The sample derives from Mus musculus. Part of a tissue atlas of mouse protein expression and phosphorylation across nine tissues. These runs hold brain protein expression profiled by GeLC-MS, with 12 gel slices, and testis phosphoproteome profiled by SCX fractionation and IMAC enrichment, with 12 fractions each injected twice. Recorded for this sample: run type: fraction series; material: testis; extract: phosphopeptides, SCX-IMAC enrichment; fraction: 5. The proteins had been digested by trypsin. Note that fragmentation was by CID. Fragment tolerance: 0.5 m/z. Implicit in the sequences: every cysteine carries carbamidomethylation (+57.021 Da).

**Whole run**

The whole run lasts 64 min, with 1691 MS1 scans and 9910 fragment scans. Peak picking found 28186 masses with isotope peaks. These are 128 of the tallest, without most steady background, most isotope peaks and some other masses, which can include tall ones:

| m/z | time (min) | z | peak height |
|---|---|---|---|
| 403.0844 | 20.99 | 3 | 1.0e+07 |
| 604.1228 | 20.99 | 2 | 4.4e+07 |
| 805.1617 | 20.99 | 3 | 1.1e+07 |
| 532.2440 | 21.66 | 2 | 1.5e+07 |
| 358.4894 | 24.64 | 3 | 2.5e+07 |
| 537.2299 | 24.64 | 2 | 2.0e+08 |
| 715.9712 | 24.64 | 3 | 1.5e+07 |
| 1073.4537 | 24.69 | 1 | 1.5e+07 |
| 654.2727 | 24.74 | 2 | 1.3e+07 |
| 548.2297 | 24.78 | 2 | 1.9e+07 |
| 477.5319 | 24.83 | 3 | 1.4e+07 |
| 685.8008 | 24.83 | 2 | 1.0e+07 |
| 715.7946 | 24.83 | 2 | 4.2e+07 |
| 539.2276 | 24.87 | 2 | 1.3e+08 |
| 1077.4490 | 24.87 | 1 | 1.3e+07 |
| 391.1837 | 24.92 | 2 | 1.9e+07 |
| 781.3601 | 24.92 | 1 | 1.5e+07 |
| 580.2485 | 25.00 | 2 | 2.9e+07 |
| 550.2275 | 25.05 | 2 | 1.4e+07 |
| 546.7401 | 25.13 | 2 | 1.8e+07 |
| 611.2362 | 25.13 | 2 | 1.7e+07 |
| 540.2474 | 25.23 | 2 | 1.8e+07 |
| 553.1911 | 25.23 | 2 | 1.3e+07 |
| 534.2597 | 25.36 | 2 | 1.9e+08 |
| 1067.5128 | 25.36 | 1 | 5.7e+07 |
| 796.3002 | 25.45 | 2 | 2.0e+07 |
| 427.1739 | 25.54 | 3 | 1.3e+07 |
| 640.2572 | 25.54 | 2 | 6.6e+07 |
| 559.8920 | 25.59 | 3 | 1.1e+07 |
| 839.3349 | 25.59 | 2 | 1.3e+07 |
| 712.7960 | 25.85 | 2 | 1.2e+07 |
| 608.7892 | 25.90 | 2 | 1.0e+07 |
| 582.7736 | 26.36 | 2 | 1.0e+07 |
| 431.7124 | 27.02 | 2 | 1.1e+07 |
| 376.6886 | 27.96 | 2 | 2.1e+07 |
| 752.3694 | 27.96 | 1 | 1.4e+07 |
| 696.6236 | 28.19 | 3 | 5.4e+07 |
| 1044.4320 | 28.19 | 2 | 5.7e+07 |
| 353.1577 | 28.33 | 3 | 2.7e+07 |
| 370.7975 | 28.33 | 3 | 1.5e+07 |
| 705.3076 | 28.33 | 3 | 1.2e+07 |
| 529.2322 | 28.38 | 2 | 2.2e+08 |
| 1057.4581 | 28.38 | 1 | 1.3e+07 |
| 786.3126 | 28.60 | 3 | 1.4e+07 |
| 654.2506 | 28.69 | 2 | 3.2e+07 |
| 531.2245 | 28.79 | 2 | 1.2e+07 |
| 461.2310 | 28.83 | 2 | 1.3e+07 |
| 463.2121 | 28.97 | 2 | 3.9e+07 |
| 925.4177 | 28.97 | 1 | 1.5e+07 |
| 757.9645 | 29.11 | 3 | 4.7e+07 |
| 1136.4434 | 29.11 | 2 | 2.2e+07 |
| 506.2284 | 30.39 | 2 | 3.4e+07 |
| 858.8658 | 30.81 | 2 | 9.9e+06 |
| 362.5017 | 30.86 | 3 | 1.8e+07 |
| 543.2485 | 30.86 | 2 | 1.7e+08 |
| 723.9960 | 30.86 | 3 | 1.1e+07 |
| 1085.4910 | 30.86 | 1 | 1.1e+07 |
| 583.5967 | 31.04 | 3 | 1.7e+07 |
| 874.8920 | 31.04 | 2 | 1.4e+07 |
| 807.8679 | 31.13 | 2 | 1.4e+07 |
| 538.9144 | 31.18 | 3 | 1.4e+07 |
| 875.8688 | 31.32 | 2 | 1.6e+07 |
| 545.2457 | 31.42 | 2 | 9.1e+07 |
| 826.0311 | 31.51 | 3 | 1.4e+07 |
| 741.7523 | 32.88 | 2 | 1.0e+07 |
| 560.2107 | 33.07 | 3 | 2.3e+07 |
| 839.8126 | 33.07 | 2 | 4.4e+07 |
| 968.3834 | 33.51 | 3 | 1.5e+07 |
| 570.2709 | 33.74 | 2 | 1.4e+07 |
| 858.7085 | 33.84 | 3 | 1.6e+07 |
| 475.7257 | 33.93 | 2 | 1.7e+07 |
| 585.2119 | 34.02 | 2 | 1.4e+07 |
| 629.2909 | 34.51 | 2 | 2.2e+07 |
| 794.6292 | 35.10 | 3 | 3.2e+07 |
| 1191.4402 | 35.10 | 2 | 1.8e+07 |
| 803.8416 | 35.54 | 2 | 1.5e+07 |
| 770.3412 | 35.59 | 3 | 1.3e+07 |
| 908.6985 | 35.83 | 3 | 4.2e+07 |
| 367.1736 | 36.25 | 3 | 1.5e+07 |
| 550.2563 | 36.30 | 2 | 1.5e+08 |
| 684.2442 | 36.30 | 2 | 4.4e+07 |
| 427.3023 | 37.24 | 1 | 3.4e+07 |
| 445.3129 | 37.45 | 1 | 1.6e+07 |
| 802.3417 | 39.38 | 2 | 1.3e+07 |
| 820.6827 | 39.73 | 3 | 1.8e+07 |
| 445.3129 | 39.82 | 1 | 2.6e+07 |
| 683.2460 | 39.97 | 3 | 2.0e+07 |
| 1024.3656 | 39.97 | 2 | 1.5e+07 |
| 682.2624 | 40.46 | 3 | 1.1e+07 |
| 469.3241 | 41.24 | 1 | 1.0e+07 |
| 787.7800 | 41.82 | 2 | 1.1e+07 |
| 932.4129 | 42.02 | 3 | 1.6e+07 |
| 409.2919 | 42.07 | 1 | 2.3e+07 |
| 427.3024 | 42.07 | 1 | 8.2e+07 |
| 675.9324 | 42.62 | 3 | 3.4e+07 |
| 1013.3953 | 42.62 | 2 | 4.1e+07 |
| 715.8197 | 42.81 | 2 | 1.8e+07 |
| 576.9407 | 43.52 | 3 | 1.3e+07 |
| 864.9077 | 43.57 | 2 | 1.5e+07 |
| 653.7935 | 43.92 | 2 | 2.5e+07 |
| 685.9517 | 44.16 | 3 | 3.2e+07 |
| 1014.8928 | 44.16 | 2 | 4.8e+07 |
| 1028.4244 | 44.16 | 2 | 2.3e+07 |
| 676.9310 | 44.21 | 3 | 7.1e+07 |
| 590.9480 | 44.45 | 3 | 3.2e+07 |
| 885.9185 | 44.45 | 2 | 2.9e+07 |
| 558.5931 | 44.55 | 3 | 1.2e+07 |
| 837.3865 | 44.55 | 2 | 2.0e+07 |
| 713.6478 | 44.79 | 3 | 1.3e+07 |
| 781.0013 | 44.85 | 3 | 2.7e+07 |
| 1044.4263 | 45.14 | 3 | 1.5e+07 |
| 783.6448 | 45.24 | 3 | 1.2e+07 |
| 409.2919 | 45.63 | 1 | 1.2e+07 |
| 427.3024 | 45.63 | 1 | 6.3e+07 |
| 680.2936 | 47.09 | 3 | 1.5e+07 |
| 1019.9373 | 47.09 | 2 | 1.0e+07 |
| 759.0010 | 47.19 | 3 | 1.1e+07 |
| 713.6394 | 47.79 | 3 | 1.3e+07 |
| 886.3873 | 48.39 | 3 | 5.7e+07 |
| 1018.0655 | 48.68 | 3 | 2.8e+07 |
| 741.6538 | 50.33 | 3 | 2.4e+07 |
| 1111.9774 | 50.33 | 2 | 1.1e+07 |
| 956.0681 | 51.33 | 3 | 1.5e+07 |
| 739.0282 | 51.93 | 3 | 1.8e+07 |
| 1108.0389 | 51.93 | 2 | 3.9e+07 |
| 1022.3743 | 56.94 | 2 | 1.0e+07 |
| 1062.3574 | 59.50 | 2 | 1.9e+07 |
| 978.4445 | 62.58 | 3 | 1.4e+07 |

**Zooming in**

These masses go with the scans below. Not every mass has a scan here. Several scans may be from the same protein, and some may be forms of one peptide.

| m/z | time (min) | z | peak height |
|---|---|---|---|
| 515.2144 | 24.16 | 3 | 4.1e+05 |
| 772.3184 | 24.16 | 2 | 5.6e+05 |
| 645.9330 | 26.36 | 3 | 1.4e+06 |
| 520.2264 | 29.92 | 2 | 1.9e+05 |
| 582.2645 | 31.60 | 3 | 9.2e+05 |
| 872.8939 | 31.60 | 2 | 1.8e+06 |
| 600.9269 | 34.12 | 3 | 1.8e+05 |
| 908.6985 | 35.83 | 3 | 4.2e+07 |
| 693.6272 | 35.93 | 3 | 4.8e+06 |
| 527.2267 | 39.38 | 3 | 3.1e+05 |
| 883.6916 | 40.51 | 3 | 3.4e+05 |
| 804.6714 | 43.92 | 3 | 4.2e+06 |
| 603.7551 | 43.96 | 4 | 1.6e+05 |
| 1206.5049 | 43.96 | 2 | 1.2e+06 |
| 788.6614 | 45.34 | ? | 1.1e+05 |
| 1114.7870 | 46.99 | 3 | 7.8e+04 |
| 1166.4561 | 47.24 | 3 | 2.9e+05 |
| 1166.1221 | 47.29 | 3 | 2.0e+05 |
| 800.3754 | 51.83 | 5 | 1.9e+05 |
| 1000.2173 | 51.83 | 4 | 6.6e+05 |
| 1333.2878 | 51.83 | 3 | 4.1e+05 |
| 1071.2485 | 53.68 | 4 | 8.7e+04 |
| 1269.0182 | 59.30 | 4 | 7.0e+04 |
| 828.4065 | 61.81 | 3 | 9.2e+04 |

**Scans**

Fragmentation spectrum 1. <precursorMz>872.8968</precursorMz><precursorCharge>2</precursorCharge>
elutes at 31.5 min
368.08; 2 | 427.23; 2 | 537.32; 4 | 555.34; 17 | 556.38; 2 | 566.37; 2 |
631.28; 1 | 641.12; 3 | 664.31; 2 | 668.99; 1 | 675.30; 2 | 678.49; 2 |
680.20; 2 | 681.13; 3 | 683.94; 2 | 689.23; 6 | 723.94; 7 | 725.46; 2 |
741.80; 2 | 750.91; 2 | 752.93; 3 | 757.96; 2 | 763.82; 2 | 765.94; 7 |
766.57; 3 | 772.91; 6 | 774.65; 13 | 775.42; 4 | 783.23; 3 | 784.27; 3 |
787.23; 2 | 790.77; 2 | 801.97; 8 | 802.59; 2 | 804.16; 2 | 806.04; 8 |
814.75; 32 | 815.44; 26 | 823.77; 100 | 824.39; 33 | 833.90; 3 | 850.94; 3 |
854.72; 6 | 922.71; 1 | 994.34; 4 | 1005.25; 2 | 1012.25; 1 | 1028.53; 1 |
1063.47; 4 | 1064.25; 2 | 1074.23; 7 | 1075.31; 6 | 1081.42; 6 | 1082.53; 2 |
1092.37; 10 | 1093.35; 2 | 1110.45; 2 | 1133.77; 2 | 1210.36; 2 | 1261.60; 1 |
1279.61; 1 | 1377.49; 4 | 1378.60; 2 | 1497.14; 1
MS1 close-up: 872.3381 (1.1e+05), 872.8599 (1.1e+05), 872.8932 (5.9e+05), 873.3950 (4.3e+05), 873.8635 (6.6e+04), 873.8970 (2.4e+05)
Call: TVS(ph)PAKEETS(ph)PPLTK
Confidence: fair
Close rivals: TVS(ph)PAKEETSPPLT(ph)K, speculative; TVS(ph)PAKEET(ph)SPPLTK, speculative
The peaks do not settle the modification site.
From: Treslin (Ticrr, Q8BQ33)
Peak annotations under the best match:
* 823.77 = prec-H3PO4++
* 555.34 = y5
* 1092.37 = b10-H3PO4
* 723.94 = y13-H3PO4++
* 689.23 = y12++
* 772.91 = y13++
* 1081.42 = y9
* 1063.47 = y9-H2O
* 537.32 = y5-H2O
* 1377.49 = y12
* 368.08 = b3
* 1093.35 = b10-H3PO4 M+1
* 725.46 = y7-H3PO4
* 750.91 = b14-H3PO4++
* 566.37 = b6-H3PO4
* 1082.53 = y9 M+1
* 1378.60 = y12 M+1
* 1279.61 = y12-H3PO4

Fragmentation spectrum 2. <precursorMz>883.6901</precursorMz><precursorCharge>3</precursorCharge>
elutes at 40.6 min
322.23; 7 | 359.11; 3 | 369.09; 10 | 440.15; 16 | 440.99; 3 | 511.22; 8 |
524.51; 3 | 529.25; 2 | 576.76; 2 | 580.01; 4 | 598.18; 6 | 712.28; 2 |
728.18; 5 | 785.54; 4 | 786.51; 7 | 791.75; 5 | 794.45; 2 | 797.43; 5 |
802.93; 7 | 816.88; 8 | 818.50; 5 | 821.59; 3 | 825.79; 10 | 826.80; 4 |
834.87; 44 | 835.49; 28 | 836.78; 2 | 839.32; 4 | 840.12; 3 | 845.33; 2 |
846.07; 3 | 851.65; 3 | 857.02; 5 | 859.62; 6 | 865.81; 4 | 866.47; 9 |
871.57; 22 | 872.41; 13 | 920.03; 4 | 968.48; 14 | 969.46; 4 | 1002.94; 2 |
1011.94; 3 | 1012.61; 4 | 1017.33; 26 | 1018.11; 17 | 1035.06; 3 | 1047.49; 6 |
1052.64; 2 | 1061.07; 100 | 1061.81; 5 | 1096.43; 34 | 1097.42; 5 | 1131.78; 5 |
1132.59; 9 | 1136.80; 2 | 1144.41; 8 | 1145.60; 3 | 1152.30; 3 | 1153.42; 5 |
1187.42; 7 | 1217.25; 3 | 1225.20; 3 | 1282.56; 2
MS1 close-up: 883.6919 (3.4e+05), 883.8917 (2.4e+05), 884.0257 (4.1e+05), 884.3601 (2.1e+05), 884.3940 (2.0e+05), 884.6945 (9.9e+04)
Call: EEQAASPVAEDVGDVGVS(ph)S(ph)DDEKR
Confidence: good
From: Phosphatidate phosphatase LPIN2 (Lpin2, Q99PI5)
Peak annotations:
* 1061.07 = y19++
* 834.87 = y15-H3PO4++ or y23-H2O+++
* 1096.43 = y20++
* 1017.33 = y18++
* 440.15 = b4-H2O
* 968.48 = y18-H3PO4++
* 369.09 = b3-H2O
* 866.47 = b9-NH3
* 511.22 = b5-H2O
* 1047.49 = y20-H3PO4++
* 1153.42 = y10-H3PO4
* 440.99 = b4-H2O M+1
* 1152.30 = y9
* 1011.94 = y19-H3PO4++
* 359.11 = a3
* 1002.94 = b20-H3PO4++
* 794.45 = b8-H2O
* 712.28 = y12++

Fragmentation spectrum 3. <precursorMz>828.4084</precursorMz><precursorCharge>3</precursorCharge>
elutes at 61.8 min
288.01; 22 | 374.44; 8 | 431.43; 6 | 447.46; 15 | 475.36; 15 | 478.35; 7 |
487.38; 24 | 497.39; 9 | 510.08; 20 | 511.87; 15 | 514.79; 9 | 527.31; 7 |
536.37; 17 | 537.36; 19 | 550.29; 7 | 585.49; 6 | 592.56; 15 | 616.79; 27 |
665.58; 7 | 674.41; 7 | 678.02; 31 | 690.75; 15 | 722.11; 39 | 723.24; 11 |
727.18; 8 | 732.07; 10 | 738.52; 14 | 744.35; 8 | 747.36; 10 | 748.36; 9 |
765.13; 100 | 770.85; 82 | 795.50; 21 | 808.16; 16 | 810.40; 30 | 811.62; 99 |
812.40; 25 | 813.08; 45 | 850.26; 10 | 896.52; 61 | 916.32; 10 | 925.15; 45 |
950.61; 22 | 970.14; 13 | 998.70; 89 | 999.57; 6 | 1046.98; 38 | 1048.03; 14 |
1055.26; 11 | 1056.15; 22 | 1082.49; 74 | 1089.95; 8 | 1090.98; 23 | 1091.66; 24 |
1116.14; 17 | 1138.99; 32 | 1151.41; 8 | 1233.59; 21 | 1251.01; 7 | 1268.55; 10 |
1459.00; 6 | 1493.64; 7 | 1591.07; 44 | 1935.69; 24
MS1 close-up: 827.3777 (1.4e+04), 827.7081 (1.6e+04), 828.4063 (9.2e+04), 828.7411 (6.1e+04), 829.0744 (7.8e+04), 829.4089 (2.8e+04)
Call: (ac)-MEANGFGLQNFPELKNDTFLR
Confidence: firm
From: Uroporphyrinogen decarboxylase (Urod, P70697)
Peak annotations:
* 765.13 = y6
* 811.62 = y13++
* 998.70 = y17++
* 770.85 = y20+++
* 896.52 = y15++
* 616.79 = y10++
* 1090.98 = y19++
* 288.01 = y2
* 795.50 = b14++
* 536.37 = y4
* 447.46 = y7++
* 690.75 = y11++
* 970.14 = y16++
* 1055.26 = y18++
* 747.36 = y12++
* 732.07 = b7-NH3
* 1089.95 = b19-NH3++ or b19-H2O++
* 665.58 = b12-H2O++
* 1493.64 = y12
* 431.43 = b8++

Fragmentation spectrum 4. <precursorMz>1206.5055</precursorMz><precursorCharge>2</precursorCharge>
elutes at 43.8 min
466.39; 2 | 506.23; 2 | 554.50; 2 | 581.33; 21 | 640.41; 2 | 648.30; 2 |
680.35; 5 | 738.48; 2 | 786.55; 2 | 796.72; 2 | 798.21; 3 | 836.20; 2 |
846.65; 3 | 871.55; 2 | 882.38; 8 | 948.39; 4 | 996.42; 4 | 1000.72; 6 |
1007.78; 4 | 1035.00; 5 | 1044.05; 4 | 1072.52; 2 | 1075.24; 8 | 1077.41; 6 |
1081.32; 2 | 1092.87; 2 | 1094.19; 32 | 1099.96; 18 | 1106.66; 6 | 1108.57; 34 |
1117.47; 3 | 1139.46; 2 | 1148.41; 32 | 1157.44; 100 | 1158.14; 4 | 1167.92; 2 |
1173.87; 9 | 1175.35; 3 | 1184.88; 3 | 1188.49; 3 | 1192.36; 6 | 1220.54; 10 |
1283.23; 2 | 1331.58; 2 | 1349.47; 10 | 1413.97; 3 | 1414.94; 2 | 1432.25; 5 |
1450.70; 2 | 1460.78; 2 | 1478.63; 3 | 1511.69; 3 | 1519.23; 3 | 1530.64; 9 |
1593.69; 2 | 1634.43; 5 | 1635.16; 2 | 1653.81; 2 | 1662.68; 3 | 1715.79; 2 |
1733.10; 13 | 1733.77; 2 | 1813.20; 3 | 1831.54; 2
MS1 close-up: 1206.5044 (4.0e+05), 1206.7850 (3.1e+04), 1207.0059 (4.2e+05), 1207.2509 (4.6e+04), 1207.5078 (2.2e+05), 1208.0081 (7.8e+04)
Call: LNS(ph)QES(ph)DEEPQISDVPHISK
Confidence: firm
From: Microtubule-actin cross-linking factor 1, isoforms 1/2/3/4 (Macf1, Q9QXZ0)
Peak annotations:
* 1157.44 = prec-H3PO4++
* 1094.19 = b9-H3PO4
* 581.33 = y5
* 1220.54 = y11
* 1349.47 = y12
* 1530.64 = b12
* 882.38 = y8
* 1106.66 = y10-NH3
* 1192.36 = b9
* 680.35 = y6
* 1634.43 = b14-H3PO4
* 1044.05 = y18-H3PO4++
* 1478.63 = y13
* 1662.68 = y15-H3PO4
* 1175.35 = b9-NH3
* 1331.58 = y12-H2O
* 506.23 = b4-NH3
* 836.20 = b7-H3PO4
* 1733.77 = b15-H3PO4
* 1831.54 = b15

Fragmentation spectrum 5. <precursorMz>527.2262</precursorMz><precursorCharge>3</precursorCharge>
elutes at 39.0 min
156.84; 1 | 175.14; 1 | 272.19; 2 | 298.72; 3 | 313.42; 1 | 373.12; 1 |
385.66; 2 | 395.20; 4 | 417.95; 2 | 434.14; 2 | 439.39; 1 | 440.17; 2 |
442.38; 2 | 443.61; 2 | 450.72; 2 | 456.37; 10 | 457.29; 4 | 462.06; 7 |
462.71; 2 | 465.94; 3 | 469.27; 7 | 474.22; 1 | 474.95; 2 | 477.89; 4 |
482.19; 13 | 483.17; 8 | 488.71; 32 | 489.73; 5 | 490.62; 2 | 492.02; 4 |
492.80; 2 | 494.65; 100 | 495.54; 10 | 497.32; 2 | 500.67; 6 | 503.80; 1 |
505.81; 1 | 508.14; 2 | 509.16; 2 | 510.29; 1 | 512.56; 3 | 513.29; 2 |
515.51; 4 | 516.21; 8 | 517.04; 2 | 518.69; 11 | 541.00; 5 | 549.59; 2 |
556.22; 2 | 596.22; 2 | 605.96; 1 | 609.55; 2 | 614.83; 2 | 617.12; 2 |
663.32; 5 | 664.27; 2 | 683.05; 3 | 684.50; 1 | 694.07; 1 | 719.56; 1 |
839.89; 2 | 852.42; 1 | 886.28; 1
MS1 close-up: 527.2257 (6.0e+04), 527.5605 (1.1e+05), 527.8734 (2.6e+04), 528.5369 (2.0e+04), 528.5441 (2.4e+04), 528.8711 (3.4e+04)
Call: SS(ph)PQHS(ph)LSNPLPR
Confidence: tentative
Close rivals: SS(ph)PQHSLS(ph)NPLPR, speculative; S(ph)SPQHS(ph)LSNPLPR, speculative; S(ph)SPQHSLS(ph)NPLPR, speculative
The peaks do not settle the modification site.
From: Isoform 2 of Serine/threonine-protein kinase tousled-like 2 (Tlk2, O55047-2)
Peak annotations under the best match:
* 494.65 = prec-H3PO4+++
* 482.19 = y4 or y8++
* 462.06 = b4-H2O
* 500.67 = b9-H3PO4++
* 663.32 = y11++
* 298.72 = y5++
* 443.61 = b8-H3PO4++
* 617.12 = b5

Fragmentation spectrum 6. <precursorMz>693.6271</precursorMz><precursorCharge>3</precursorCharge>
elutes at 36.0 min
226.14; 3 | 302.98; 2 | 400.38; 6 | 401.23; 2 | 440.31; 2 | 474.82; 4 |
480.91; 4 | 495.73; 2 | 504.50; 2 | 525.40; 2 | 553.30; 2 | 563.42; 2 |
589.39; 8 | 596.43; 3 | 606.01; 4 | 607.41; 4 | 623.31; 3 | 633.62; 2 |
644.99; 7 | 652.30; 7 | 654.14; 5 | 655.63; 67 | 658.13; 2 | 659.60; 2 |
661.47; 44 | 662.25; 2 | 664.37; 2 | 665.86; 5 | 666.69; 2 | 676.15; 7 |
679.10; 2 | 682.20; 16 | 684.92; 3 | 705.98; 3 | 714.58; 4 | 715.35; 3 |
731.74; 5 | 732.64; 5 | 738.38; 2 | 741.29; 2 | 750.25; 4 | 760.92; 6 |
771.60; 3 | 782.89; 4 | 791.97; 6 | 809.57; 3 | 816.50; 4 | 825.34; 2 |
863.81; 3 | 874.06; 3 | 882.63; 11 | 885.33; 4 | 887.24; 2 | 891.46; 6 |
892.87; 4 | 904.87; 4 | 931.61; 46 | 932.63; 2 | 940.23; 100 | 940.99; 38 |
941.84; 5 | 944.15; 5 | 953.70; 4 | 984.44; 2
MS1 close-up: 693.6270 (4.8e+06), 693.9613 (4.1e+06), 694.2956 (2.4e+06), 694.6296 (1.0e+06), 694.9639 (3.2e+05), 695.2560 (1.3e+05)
Call: SIDDEITEAKS(ph)GTAT(ph)PQR
Confidence: tentative
Close rivals: SIDDEITEAKSGT(ph)AT(ph)PQR, speculative; S(ph)IDDEITEAKSGTAT(ph)PQR, speculative
The peaks do not settle the modification site.
From: 5'-AMP-activated protein kinase catalytic subunit alpha-1 (Prkaa1, Q5EG47)
Peak annotations under the best match:
* 940.23 = y16++
* 882.63 = y15++
* 652.30 = y5
* 400.38 = y3
* 553.30 = y9++
* 401.23 = y3 M+1

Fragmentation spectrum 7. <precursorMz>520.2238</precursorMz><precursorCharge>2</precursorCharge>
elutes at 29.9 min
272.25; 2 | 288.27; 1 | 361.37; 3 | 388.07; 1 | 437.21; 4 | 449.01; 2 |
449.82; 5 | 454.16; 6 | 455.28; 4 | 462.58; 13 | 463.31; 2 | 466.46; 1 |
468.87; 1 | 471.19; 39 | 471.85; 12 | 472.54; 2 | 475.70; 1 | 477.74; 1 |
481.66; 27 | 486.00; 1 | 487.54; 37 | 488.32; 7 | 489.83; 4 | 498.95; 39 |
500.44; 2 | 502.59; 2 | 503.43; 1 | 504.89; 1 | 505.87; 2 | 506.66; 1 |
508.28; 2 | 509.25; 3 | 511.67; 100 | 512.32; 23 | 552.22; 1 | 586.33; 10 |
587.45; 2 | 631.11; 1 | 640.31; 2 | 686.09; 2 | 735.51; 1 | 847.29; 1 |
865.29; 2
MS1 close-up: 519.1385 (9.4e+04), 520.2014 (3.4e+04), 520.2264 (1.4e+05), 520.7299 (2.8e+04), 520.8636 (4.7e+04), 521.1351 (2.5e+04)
Call: unknown

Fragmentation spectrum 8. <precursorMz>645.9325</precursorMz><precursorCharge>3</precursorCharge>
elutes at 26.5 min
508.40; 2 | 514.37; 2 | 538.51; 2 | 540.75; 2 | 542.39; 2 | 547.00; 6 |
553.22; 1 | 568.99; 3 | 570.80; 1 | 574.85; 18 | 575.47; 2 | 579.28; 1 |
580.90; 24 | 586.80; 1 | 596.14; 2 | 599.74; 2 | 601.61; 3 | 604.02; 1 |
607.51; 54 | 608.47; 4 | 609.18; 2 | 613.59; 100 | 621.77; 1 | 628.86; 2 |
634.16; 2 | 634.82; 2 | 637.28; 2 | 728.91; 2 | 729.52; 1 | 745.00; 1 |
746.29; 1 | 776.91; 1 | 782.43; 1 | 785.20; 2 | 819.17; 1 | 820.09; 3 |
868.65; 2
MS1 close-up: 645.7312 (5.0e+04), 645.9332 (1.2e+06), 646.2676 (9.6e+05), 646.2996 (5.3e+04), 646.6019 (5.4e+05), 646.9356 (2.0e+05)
Call: unknown

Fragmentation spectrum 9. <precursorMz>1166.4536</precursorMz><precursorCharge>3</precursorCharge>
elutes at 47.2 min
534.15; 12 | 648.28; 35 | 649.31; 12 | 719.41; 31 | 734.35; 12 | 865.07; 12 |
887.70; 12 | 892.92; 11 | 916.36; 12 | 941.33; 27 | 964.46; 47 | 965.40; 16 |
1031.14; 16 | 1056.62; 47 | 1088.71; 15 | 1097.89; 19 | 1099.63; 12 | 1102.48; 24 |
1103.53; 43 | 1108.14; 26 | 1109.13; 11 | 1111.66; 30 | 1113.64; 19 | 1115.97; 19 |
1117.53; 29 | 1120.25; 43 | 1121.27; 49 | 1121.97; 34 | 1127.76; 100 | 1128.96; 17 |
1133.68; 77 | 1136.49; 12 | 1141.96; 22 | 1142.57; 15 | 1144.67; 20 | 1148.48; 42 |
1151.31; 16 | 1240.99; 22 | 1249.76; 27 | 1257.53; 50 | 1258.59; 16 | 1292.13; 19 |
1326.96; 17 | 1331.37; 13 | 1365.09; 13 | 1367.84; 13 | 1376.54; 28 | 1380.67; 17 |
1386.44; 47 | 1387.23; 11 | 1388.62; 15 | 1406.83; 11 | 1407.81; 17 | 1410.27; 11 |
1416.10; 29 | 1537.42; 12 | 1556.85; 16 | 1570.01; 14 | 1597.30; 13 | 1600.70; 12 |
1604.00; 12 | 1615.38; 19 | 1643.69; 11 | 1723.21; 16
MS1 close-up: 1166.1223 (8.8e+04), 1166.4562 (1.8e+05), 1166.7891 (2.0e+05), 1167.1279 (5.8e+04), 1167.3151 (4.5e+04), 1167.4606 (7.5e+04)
Call: RGSDAS(ph)DFDLLETQS(ph)ACSDTSESSAAGGQGSSR via the M+1 peak
Confidence: speculative
Close rivals: RGSDAS(ph)DFDLLETQSACS(ph)DTSESSAAGGQGSSR via the M+1 peak, speculative; RGS(ph)DASDFDLLETQS(ph)ACSDTSESSAAGGQGSSR via the M+1 peak, speculative; RGS(ph)DASDFDLLETQSACS(ph)DTSESSAAGGQGSSR via the M+1 peak, speculative
The peaks do not settle the modification site.
From: Microtubule-actin cross-linking factor 1, isoforms 1/2/3/4 (Macf1, Q9QXZ0), if the peptide is right
Peak annotations under the best match:
* 1133.68 = prec-H3PO4+++
* 1257.53 = b11
* 964.46 = y11
* 1386.44 = b12
* 1120.25 = y22++
* 648.28 = y7
* 719.41 = y8
* 1416.10 = b26-H2O++
* 941.33 = y19++
* 1380.67 = b25-H2O++
* 965.40 = y11 M+1
* 1258.59 = b11 M+1
* 534.15 = y5
* 916.36 = b8
* 1099.63 = b19-H2O++
* 649.31 = y7 M+1
* 1643.69 = y17

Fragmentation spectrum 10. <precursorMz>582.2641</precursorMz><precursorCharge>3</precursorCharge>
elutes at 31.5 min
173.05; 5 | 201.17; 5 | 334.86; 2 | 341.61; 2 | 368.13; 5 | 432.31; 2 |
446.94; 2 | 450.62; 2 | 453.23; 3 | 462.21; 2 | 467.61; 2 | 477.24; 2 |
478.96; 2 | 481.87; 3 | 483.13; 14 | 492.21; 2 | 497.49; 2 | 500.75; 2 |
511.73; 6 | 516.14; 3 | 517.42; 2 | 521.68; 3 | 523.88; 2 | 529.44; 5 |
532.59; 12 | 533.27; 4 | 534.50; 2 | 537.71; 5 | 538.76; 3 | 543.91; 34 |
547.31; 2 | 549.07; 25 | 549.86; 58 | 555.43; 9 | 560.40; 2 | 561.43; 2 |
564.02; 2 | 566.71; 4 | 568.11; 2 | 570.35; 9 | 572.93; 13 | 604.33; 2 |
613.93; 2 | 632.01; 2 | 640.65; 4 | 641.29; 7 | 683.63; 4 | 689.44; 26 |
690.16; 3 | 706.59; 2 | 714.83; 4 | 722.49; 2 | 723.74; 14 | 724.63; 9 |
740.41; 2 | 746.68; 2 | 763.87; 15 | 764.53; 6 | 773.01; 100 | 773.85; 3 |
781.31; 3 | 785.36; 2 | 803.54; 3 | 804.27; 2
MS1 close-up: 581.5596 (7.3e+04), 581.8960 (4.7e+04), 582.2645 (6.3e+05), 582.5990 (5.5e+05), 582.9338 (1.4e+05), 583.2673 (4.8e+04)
Call: TVS(ph)PAKEETS(ph)PPLTK
Confidence: fair
Close rivals: TVS(ph)PAKEETSPPLT(ph)K, speculative
The peaks do not settle the modification site.
From: Treslin (Ticrr, Q8BQ33)
Peak annotations under the best match:
* 773.01 = y13++
* 549.86 = prec-H3PO4+++
* 689.44 = y12++
* 549.07 = y14+++
* 763.87 = y13-H2O++
* 483.13 = y13-H3PO4+++
* 723.74 = y13-H3PO4++
* 532.59 = y9-H2O++ or y9-NH3++
* 555.43 = y5
* 201.17 = b2
* 368.13 = b3

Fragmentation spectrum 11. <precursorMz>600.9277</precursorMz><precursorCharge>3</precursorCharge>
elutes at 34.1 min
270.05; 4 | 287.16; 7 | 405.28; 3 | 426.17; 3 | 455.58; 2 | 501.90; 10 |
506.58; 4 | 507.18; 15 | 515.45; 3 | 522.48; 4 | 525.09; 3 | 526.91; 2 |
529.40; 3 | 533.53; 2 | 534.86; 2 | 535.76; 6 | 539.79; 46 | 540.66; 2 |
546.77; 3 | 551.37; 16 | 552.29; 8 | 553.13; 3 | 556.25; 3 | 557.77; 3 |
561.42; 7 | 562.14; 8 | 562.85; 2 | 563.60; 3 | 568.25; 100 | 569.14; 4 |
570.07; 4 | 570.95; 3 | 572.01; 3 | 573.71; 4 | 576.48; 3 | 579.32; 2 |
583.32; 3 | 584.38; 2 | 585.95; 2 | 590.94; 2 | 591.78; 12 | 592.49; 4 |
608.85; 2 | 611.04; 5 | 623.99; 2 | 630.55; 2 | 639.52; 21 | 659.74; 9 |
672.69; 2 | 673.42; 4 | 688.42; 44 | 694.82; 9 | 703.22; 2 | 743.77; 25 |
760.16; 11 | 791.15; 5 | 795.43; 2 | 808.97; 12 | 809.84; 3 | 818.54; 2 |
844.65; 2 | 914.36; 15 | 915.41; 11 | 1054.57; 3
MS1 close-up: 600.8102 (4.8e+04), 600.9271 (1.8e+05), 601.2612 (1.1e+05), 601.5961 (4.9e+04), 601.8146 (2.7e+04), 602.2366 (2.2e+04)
Call: LAIQGPEDS(ph)PSRQS(ph)R
Confidence: fair
Close rivals: LAIQGPEDS(ph)PS(ph)RQSR, speculative; LAIQGPEDSPS(ph)RQS(ph)R, speculative
The peaks do not settle the modification site.
From: Myeloid leukemia factor 2 (Mlf2, Q99KX1)
Peak annotations under the best match:
* 568.25 = prec-H3PO4+++
* 688.42 = y11++
* 743.77 = y12-NH3++ or y12-H2O++
* 639.52 = y11-H3PO4++
* 507.18 = y13-H3PO4+++
* 808.97 = y13++
* 760.16 = y13-H3PO4++
* 501.90 = y12+++
* 659.74 = y10++
* 562.14 = y9-H3PO4++ or b6-H2O
* 546.77 = y8++
* 426.17 = b4
* 795.43 = y14-H3PO4++

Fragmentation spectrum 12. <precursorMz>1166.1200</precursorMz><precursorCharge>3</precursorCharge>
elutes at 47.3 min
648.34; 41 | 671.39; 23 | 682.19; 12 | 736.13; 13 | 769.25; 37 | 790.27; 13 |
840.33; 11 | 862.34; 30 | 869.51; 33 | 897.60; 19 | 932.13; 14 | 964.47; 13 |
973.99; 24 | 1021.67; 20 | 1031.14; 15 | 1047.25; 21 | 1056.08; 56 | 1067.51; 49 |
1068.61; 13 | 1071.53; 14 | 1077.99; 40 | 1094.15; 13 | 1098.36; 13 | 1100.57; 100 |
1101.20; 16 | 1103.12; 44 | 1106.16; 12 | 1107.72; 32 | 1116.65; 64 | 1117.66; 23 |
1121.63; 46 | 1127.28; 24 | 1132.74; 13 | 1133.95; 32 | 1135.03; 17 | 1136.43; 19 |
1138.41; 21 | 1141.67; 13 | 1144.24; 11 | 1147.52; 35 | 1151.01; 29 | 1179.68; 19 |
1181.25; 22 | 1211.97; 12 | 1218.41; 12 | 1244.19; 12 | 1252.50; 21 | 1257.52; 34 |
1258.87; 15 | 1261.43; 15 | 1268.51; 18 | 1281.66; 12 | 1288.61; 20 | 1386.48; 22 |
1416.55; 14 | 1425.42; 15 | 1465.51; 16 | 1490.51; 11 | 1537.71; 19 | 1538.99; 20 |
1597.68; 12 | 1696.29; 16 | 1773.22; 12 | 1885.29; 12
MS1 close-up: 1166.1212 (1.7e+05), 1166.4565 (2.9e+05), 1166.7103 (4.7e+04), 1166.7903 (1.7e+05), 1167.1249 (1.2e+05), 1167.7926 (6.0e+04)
Call: RGS(ph)DASDFDLLETQSACS(ph)DTSESSAAGGQGSSR
Confidence: speculative
Close rivals: RGSDAS(ph)DFDLLETQSACSDTS(ph)ESSAAGGQGSSR, speculative; RGS(ph)DASDFDLLETQSACSDTS(ph)ESSAAGGQGSSR, speculative; RGSDAS(ph)DFDLLETQSACS(ph)DTSESSAAGGQGSSR, speculative
The peaks do not settle the modification site.
From: Microtubule-actin cross-linking factor 1, isoforms 1/2/3/4 (Macf1, Q9QXZ0), if the peptide is right
Peak annotations under the best match:
* 1056.08 = y21++
* 648.34 = y7
* 769.25 = b7
* 1257.52 = b11
* 1133.95 = prec-H3PO4+++
* 862.34 = y17++
* 671.39 = b7-H3PO4
* 1386.48 = b12
* 1288.61 = b12-H3PO4
* 1465.51 = y28++ or y16-H3PO4
* 1261.43 = b23-H3PO4++
* 1425.42 = b26++
* 1071.53 = y22-H3PO4++
* 790.27 = y9
* 964.47 = y11
* 1597.68 = b14-H2O
* 1281.66 = y14
* 1144.24 = b10

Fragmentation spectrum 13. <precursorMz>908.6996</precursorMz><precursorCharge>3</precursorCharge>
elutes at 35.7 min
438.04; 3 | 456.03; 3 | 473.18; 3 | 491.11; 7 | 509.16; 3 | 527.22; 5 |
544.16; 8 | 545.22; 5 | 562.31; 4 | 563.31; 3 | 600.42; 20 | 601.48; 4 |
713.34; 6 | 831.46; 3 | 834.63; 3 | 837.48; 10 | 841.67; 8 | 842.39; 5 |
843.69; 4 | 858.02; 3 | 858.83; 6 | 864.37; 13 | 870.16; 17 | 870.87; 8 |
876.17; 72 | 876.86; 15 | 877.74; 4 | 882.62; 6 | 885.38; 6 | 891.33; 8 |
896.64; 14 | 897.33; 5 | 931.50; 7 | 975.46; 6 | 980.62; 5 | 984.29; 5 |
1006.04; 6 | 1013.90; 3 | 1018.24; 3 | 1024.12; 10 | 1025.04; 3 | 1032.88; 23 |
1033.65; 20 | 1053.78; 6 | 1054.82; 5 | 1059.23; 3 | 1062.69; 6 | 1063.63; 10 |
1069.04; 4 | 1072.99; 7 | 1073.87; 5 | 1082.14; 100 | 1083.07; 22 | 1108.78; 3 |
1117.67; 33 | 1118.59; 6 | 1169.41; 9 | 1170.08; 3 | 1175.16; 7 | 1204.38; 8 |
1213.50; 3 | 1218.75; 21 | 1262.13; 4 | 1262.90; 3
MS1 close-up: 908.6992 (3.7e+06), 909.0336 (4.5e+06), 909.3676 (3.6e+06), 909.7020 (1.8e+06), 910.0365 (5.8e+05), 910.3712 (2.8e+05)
Call: SNSSDAPGEES(ph)SS(ph)ETEKEIPVEQK
Confidence: speculative
Close rivals: SNSSDAPGEESS(ph)S(ph)ETEKEIPVEQK, speculative; SNSSDAPGEES(ph)S(ph)SETEKEIPVEQK, speculative; SNSSDAPGEES(ph)SSET(ph)EKEIPVEQK, speculative
The peaks do not settle the modification site.
From: Nucleolar RNA helicase 2 (Ddx21, Q9JIK5), if the peptide is right
Peak annotations under the best match:
* 1082.14 = y18++
* 876.17 = prec-H3PO4+++
* 1117.67 = y19++
* 1218.75 = y21++
* 600.42 = y5
* 1169.41 = y21-H3PO4++
* 891.33 = y15-H3PO4++
* 841.67 = y22+++
* 544.16 = b6-H2O
* 1175.16 = y20++
* 491.11 = b5
* 713.34 = y6
* 842.39 = y7
* 562.31 = b6
* 601.48 = y5 M+1
* 1262.13 = y22++
* 1013.90 = b19-H3PO4++
* 473.18 = b5-H2O

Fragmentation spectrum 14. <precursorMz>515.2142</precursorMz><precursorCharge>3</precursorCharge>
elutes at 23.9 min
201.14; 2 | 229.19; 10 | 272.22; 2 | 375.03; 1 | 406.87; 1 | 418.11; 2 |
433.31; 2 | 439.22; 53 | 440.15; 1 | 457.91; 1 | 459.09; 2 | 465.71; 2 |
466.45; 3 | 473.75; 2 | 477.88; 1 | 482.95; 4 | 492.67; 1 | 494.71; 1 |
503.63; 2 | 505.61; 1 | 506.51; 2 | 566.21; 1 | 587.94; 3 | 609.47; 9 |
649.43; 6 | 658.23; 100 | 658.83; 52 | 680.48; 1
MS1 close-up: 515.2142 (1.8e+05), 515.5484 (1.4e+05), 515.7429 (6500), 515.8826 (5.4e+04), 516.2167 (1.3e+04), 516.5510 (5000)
Call: VEPSSQS(ph)PGRS(ph)PR
Confidence: good
Close rivals: VEPSS(ph)QSPGRS(ph)PR, speculative
The peaks do not settle the modification site.
From: ELKS/Rab6-interacting/CAST family member 1 (Erc1, Q99MI1)
Peak annotations under the best match:
* 658.23 = y11++
* 439.22 = y3
* 229.19 = b2
* 609.47 = y11-H3PO4++
* 649.43 = y11-H2O++
* 466.45 = b9-H2O++
* 587.94 = b11-H3PO4++
* 459.09 = y7++
* 473.75 = y8-H3PO4++
* 272.22 = y2
* 440.15 = y3 M+1

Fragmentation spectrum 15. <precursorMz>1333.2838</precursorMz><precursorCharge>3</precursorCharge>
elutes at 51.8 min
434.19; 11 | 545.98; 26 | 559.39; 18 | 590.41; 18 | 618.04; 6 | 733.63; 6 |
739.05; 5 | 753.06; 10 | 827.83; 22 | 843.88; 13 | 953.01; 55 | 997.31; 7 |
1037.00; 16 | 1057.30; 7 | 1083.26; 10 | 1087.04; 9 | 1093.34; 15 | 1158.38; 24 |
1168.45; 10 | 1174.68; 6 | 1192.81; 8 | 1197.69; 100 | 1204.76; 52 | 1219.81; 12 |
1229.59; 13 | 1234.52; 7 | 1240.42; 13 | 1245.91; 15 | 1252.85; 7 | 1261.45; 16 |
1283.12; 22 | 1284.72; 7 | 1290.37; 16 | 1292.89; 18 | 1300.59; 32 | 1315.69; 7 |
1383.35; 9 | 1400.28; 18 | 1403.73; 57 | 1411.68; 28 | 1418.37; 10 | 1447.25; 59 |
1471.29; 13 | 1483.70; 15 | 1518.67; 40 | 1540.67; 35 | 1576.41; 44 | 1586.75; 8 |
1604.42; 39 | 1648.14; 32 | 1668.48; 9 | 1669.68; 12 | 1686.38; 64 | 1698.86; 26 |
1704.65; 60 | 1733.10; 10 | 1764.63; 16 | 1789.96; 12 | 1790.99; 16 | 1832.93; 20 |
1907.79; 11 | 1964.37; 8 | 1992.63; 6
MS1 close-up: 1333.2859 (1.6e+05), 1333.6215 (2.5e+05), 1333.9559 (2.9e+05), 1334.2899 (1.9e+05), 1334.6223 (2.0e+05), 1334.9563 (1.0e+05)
Call: TADVSQMLVCSPEGEPHS(ph)PPEEPVVSTGPTVIGISEGK
Confidence: good
From: Transcription initiation factor TFIID subunit 7-like (Taf7l, Q9D3R9)
Peak annotations:
* 1197.69 = y23++
* 1704.65 = b32++
* 1447.25 = y28++
* 1403.73 = y27++
* 1204.76 = y34+++
* 1576.41 = y30++
* 1604.42 = b15
* 1540.67 = y16
* 1648.14 = b31++
* 1300.59 = prec-H3PO4+++
* 1411.68 = b26-H2O++
* 1698.86 = y32++
* 1158.38 = y12
* 1832.93 = b35++
* 1261.45 = a12
* 1290.37 = y25++
* 1229.59 = b22++
* 1471.29 = b27++
* 1669.68 = y17
* 1789.96 = b34++
* 1907.79 = b18-H3PO4
* 1418.37 = b13
* 1733.10 = b33++
* 1057.30 = y11
* 997.31 = y20++
* 1252.85 = y24-H2O++
* 733.63 = y22-H3PO4+++
* 1992.63 = y20

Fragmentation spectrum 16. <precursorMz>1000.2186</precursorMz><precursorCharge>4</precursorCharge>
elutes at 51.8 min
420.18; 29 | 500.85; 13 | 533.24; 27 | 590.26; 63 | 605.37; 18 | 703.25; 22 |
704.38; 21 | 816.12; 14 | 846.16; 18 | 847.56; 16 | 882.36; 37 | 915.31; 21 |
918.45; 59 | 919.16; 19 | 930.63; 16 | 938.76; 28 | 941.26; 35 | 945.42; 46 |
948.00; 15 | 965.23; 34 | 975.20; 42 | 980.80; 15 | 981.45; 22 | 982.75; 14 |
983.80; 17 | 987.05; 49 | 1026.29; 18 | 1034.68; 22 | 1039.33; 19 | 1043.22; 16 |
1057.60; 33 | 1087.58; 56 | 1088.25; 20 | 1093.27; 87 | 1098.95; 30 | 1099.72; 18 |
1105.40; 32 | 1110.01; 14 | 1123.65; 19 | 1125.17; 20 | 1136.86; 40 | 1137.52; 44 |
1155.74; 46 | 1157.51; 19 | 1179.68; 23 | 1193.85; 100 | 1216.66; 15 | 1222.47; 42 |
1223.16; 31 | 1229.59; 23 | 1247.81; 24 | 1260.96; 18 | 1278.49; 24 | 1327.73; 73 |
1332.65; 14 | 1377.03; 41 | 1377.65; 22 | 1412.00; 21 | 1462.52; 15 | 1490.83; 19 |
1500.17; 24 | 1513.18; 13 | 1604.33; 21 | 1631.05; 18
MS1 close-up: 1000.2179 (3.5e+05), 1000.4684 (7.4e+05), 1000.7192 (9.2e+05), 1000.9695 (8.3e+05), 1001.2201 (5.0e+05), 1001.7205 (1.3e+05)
Call: TADVSQMLVCS(ph)PEGEPHSPPEEPVVSTGPTVIGISEGK
Confidence: fair
Close rivals: TADVSQMLVCSPEGEPHS(ph)PPEEPVVSTGPTVIGISEGK, speculative
The peaks do not settle the modification site.
From: Transcription initiation factor TFIID subunit 7-like (Taf7l, Q9D3R9)
Peak annotations under the best match:
* 1327.73 = b24++
* 590.26 = y6
* 945.42 = b9
* 1222.47 = y24++
* 1377.03 = b25++
* 965.23 = y28+++
* 1057.60 = y11
* 1105.40 = b10
* 420.18 = y4
* 533.24 = y5
* 1278.49 = b24-H3PO4++ or b23++
* 1229.59 = b22++
* 703.25 = y7
* 1157.51 = y23++
* 1490.83 = b28-H2O++
* 500.85 = y10++

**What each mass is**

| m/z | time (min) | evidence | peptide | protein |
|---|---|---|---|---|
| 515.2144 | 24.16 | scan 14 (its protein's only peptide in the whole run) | VEPSSQS(ph)PGRS(ph)PR (site uncertain) | Erc1 (rests on one peptide) |
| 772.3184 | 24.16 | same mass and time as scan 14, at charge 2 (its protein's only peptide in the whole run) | VEPSSQS(ph)PGRS(ph)PR (site uncertain) | Erc1 (rests on one peptide) |
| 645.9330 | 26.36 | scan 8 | not assigned | - |
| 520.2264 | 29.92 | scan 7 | not assigned | - |
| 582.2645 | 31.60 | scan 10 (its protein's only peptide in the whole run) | TVS(ph)PAKEETS(ph)PPLTK (site uncertain) | Ticrr (rests on one peptide) |
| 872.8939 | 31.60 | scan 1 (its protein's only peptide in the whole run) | TVS(ph)PAKEETS(ph)PPLTK (site uncertain) | Ticrr (rests on one peptide) |
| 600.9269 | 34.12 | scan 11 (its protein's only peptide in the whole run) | LAIQGPEDS(ph)PSRQS(ph)R (site uncertain) | Mlf2 (rests on one peptide) |
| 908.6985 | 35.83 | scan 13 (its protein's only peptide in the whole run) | SNSSDAPGEES(ph)SS(ph)ETEKEIPVEQK (only a guess) | Ddx21, if the peptide is right (rests on one peptide) |
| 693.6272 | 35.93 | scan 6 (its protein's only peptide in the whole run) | SIDDEITEAKS(ph)GTAT(ph)PQR (site uncertain) | Prkaa1 (rests on one peptide) |
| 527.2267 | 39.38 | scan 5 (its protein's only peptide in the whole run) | SS(ph)PQHS(ph)LSNPLPR (site uncertain) | Tlk2 (rests on one peptide) |
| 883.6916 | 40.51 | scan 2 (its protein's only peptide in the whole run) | EEQAASPVAEDVGDVGVS(ph)S(ph)DDEKR | Lpin2 (rests on one peptide) |
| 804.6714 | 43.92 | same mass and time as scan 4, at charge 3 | LNS(ph)QES(ph)DEEPQISDVPHISK | Macf1 |
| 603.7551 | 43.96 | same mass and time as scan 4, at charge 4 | LNS(ph)QES(ph)DEEPQISDVPHISK | Macf1 |
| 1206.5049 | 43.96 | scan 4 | LNS(ph)QES(ph)DEEPQISDVPHISK | Macf1 |
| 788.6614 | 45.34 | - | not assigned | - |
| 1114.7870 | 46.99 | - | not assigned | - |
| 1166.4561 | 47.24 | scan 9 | RGSDAS(ph)DFDLLETQS(ph)ACSDTSESSAAGGQGSSR via the M+1 peak (only a guess) | Macf1, if the peptide is right |
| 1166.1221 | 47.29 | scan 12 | RGS(ph)DASDFDLLETQSACS(ph)DTSESSAAGGQGSSR (only a guess) | Macf1, if the peptide is right |
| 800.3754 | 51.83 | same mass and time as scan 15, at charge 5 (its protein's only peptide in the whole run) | TADVSQMLVCSPEGEPHS(ph)PPEEPVVSTGPTVIGISEGK | Taf7l (rests on one peptide) |
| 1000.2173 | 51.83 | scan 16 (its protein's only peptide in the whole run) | TADVSQMLVCS(ph)PEGEPHSPPEEPVVSTGPTVIGISEGK (site uncertain) | Taf7l (rests on one peptide) |
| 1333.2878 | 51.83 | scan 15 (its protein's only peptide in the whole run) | TADVSQMLVCSPEGEPHS(ph)PPEEPVVSTGPTVIGISEGK | Taf7l (rests on one peptide) |
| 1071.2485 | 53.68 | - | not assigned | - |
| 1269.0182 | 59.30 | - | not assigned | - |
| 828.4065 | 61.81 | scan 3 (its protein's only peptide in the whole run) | (ac)-MEANGFGLQNFPELKNDTFLR | Urod (rests on one peptide) |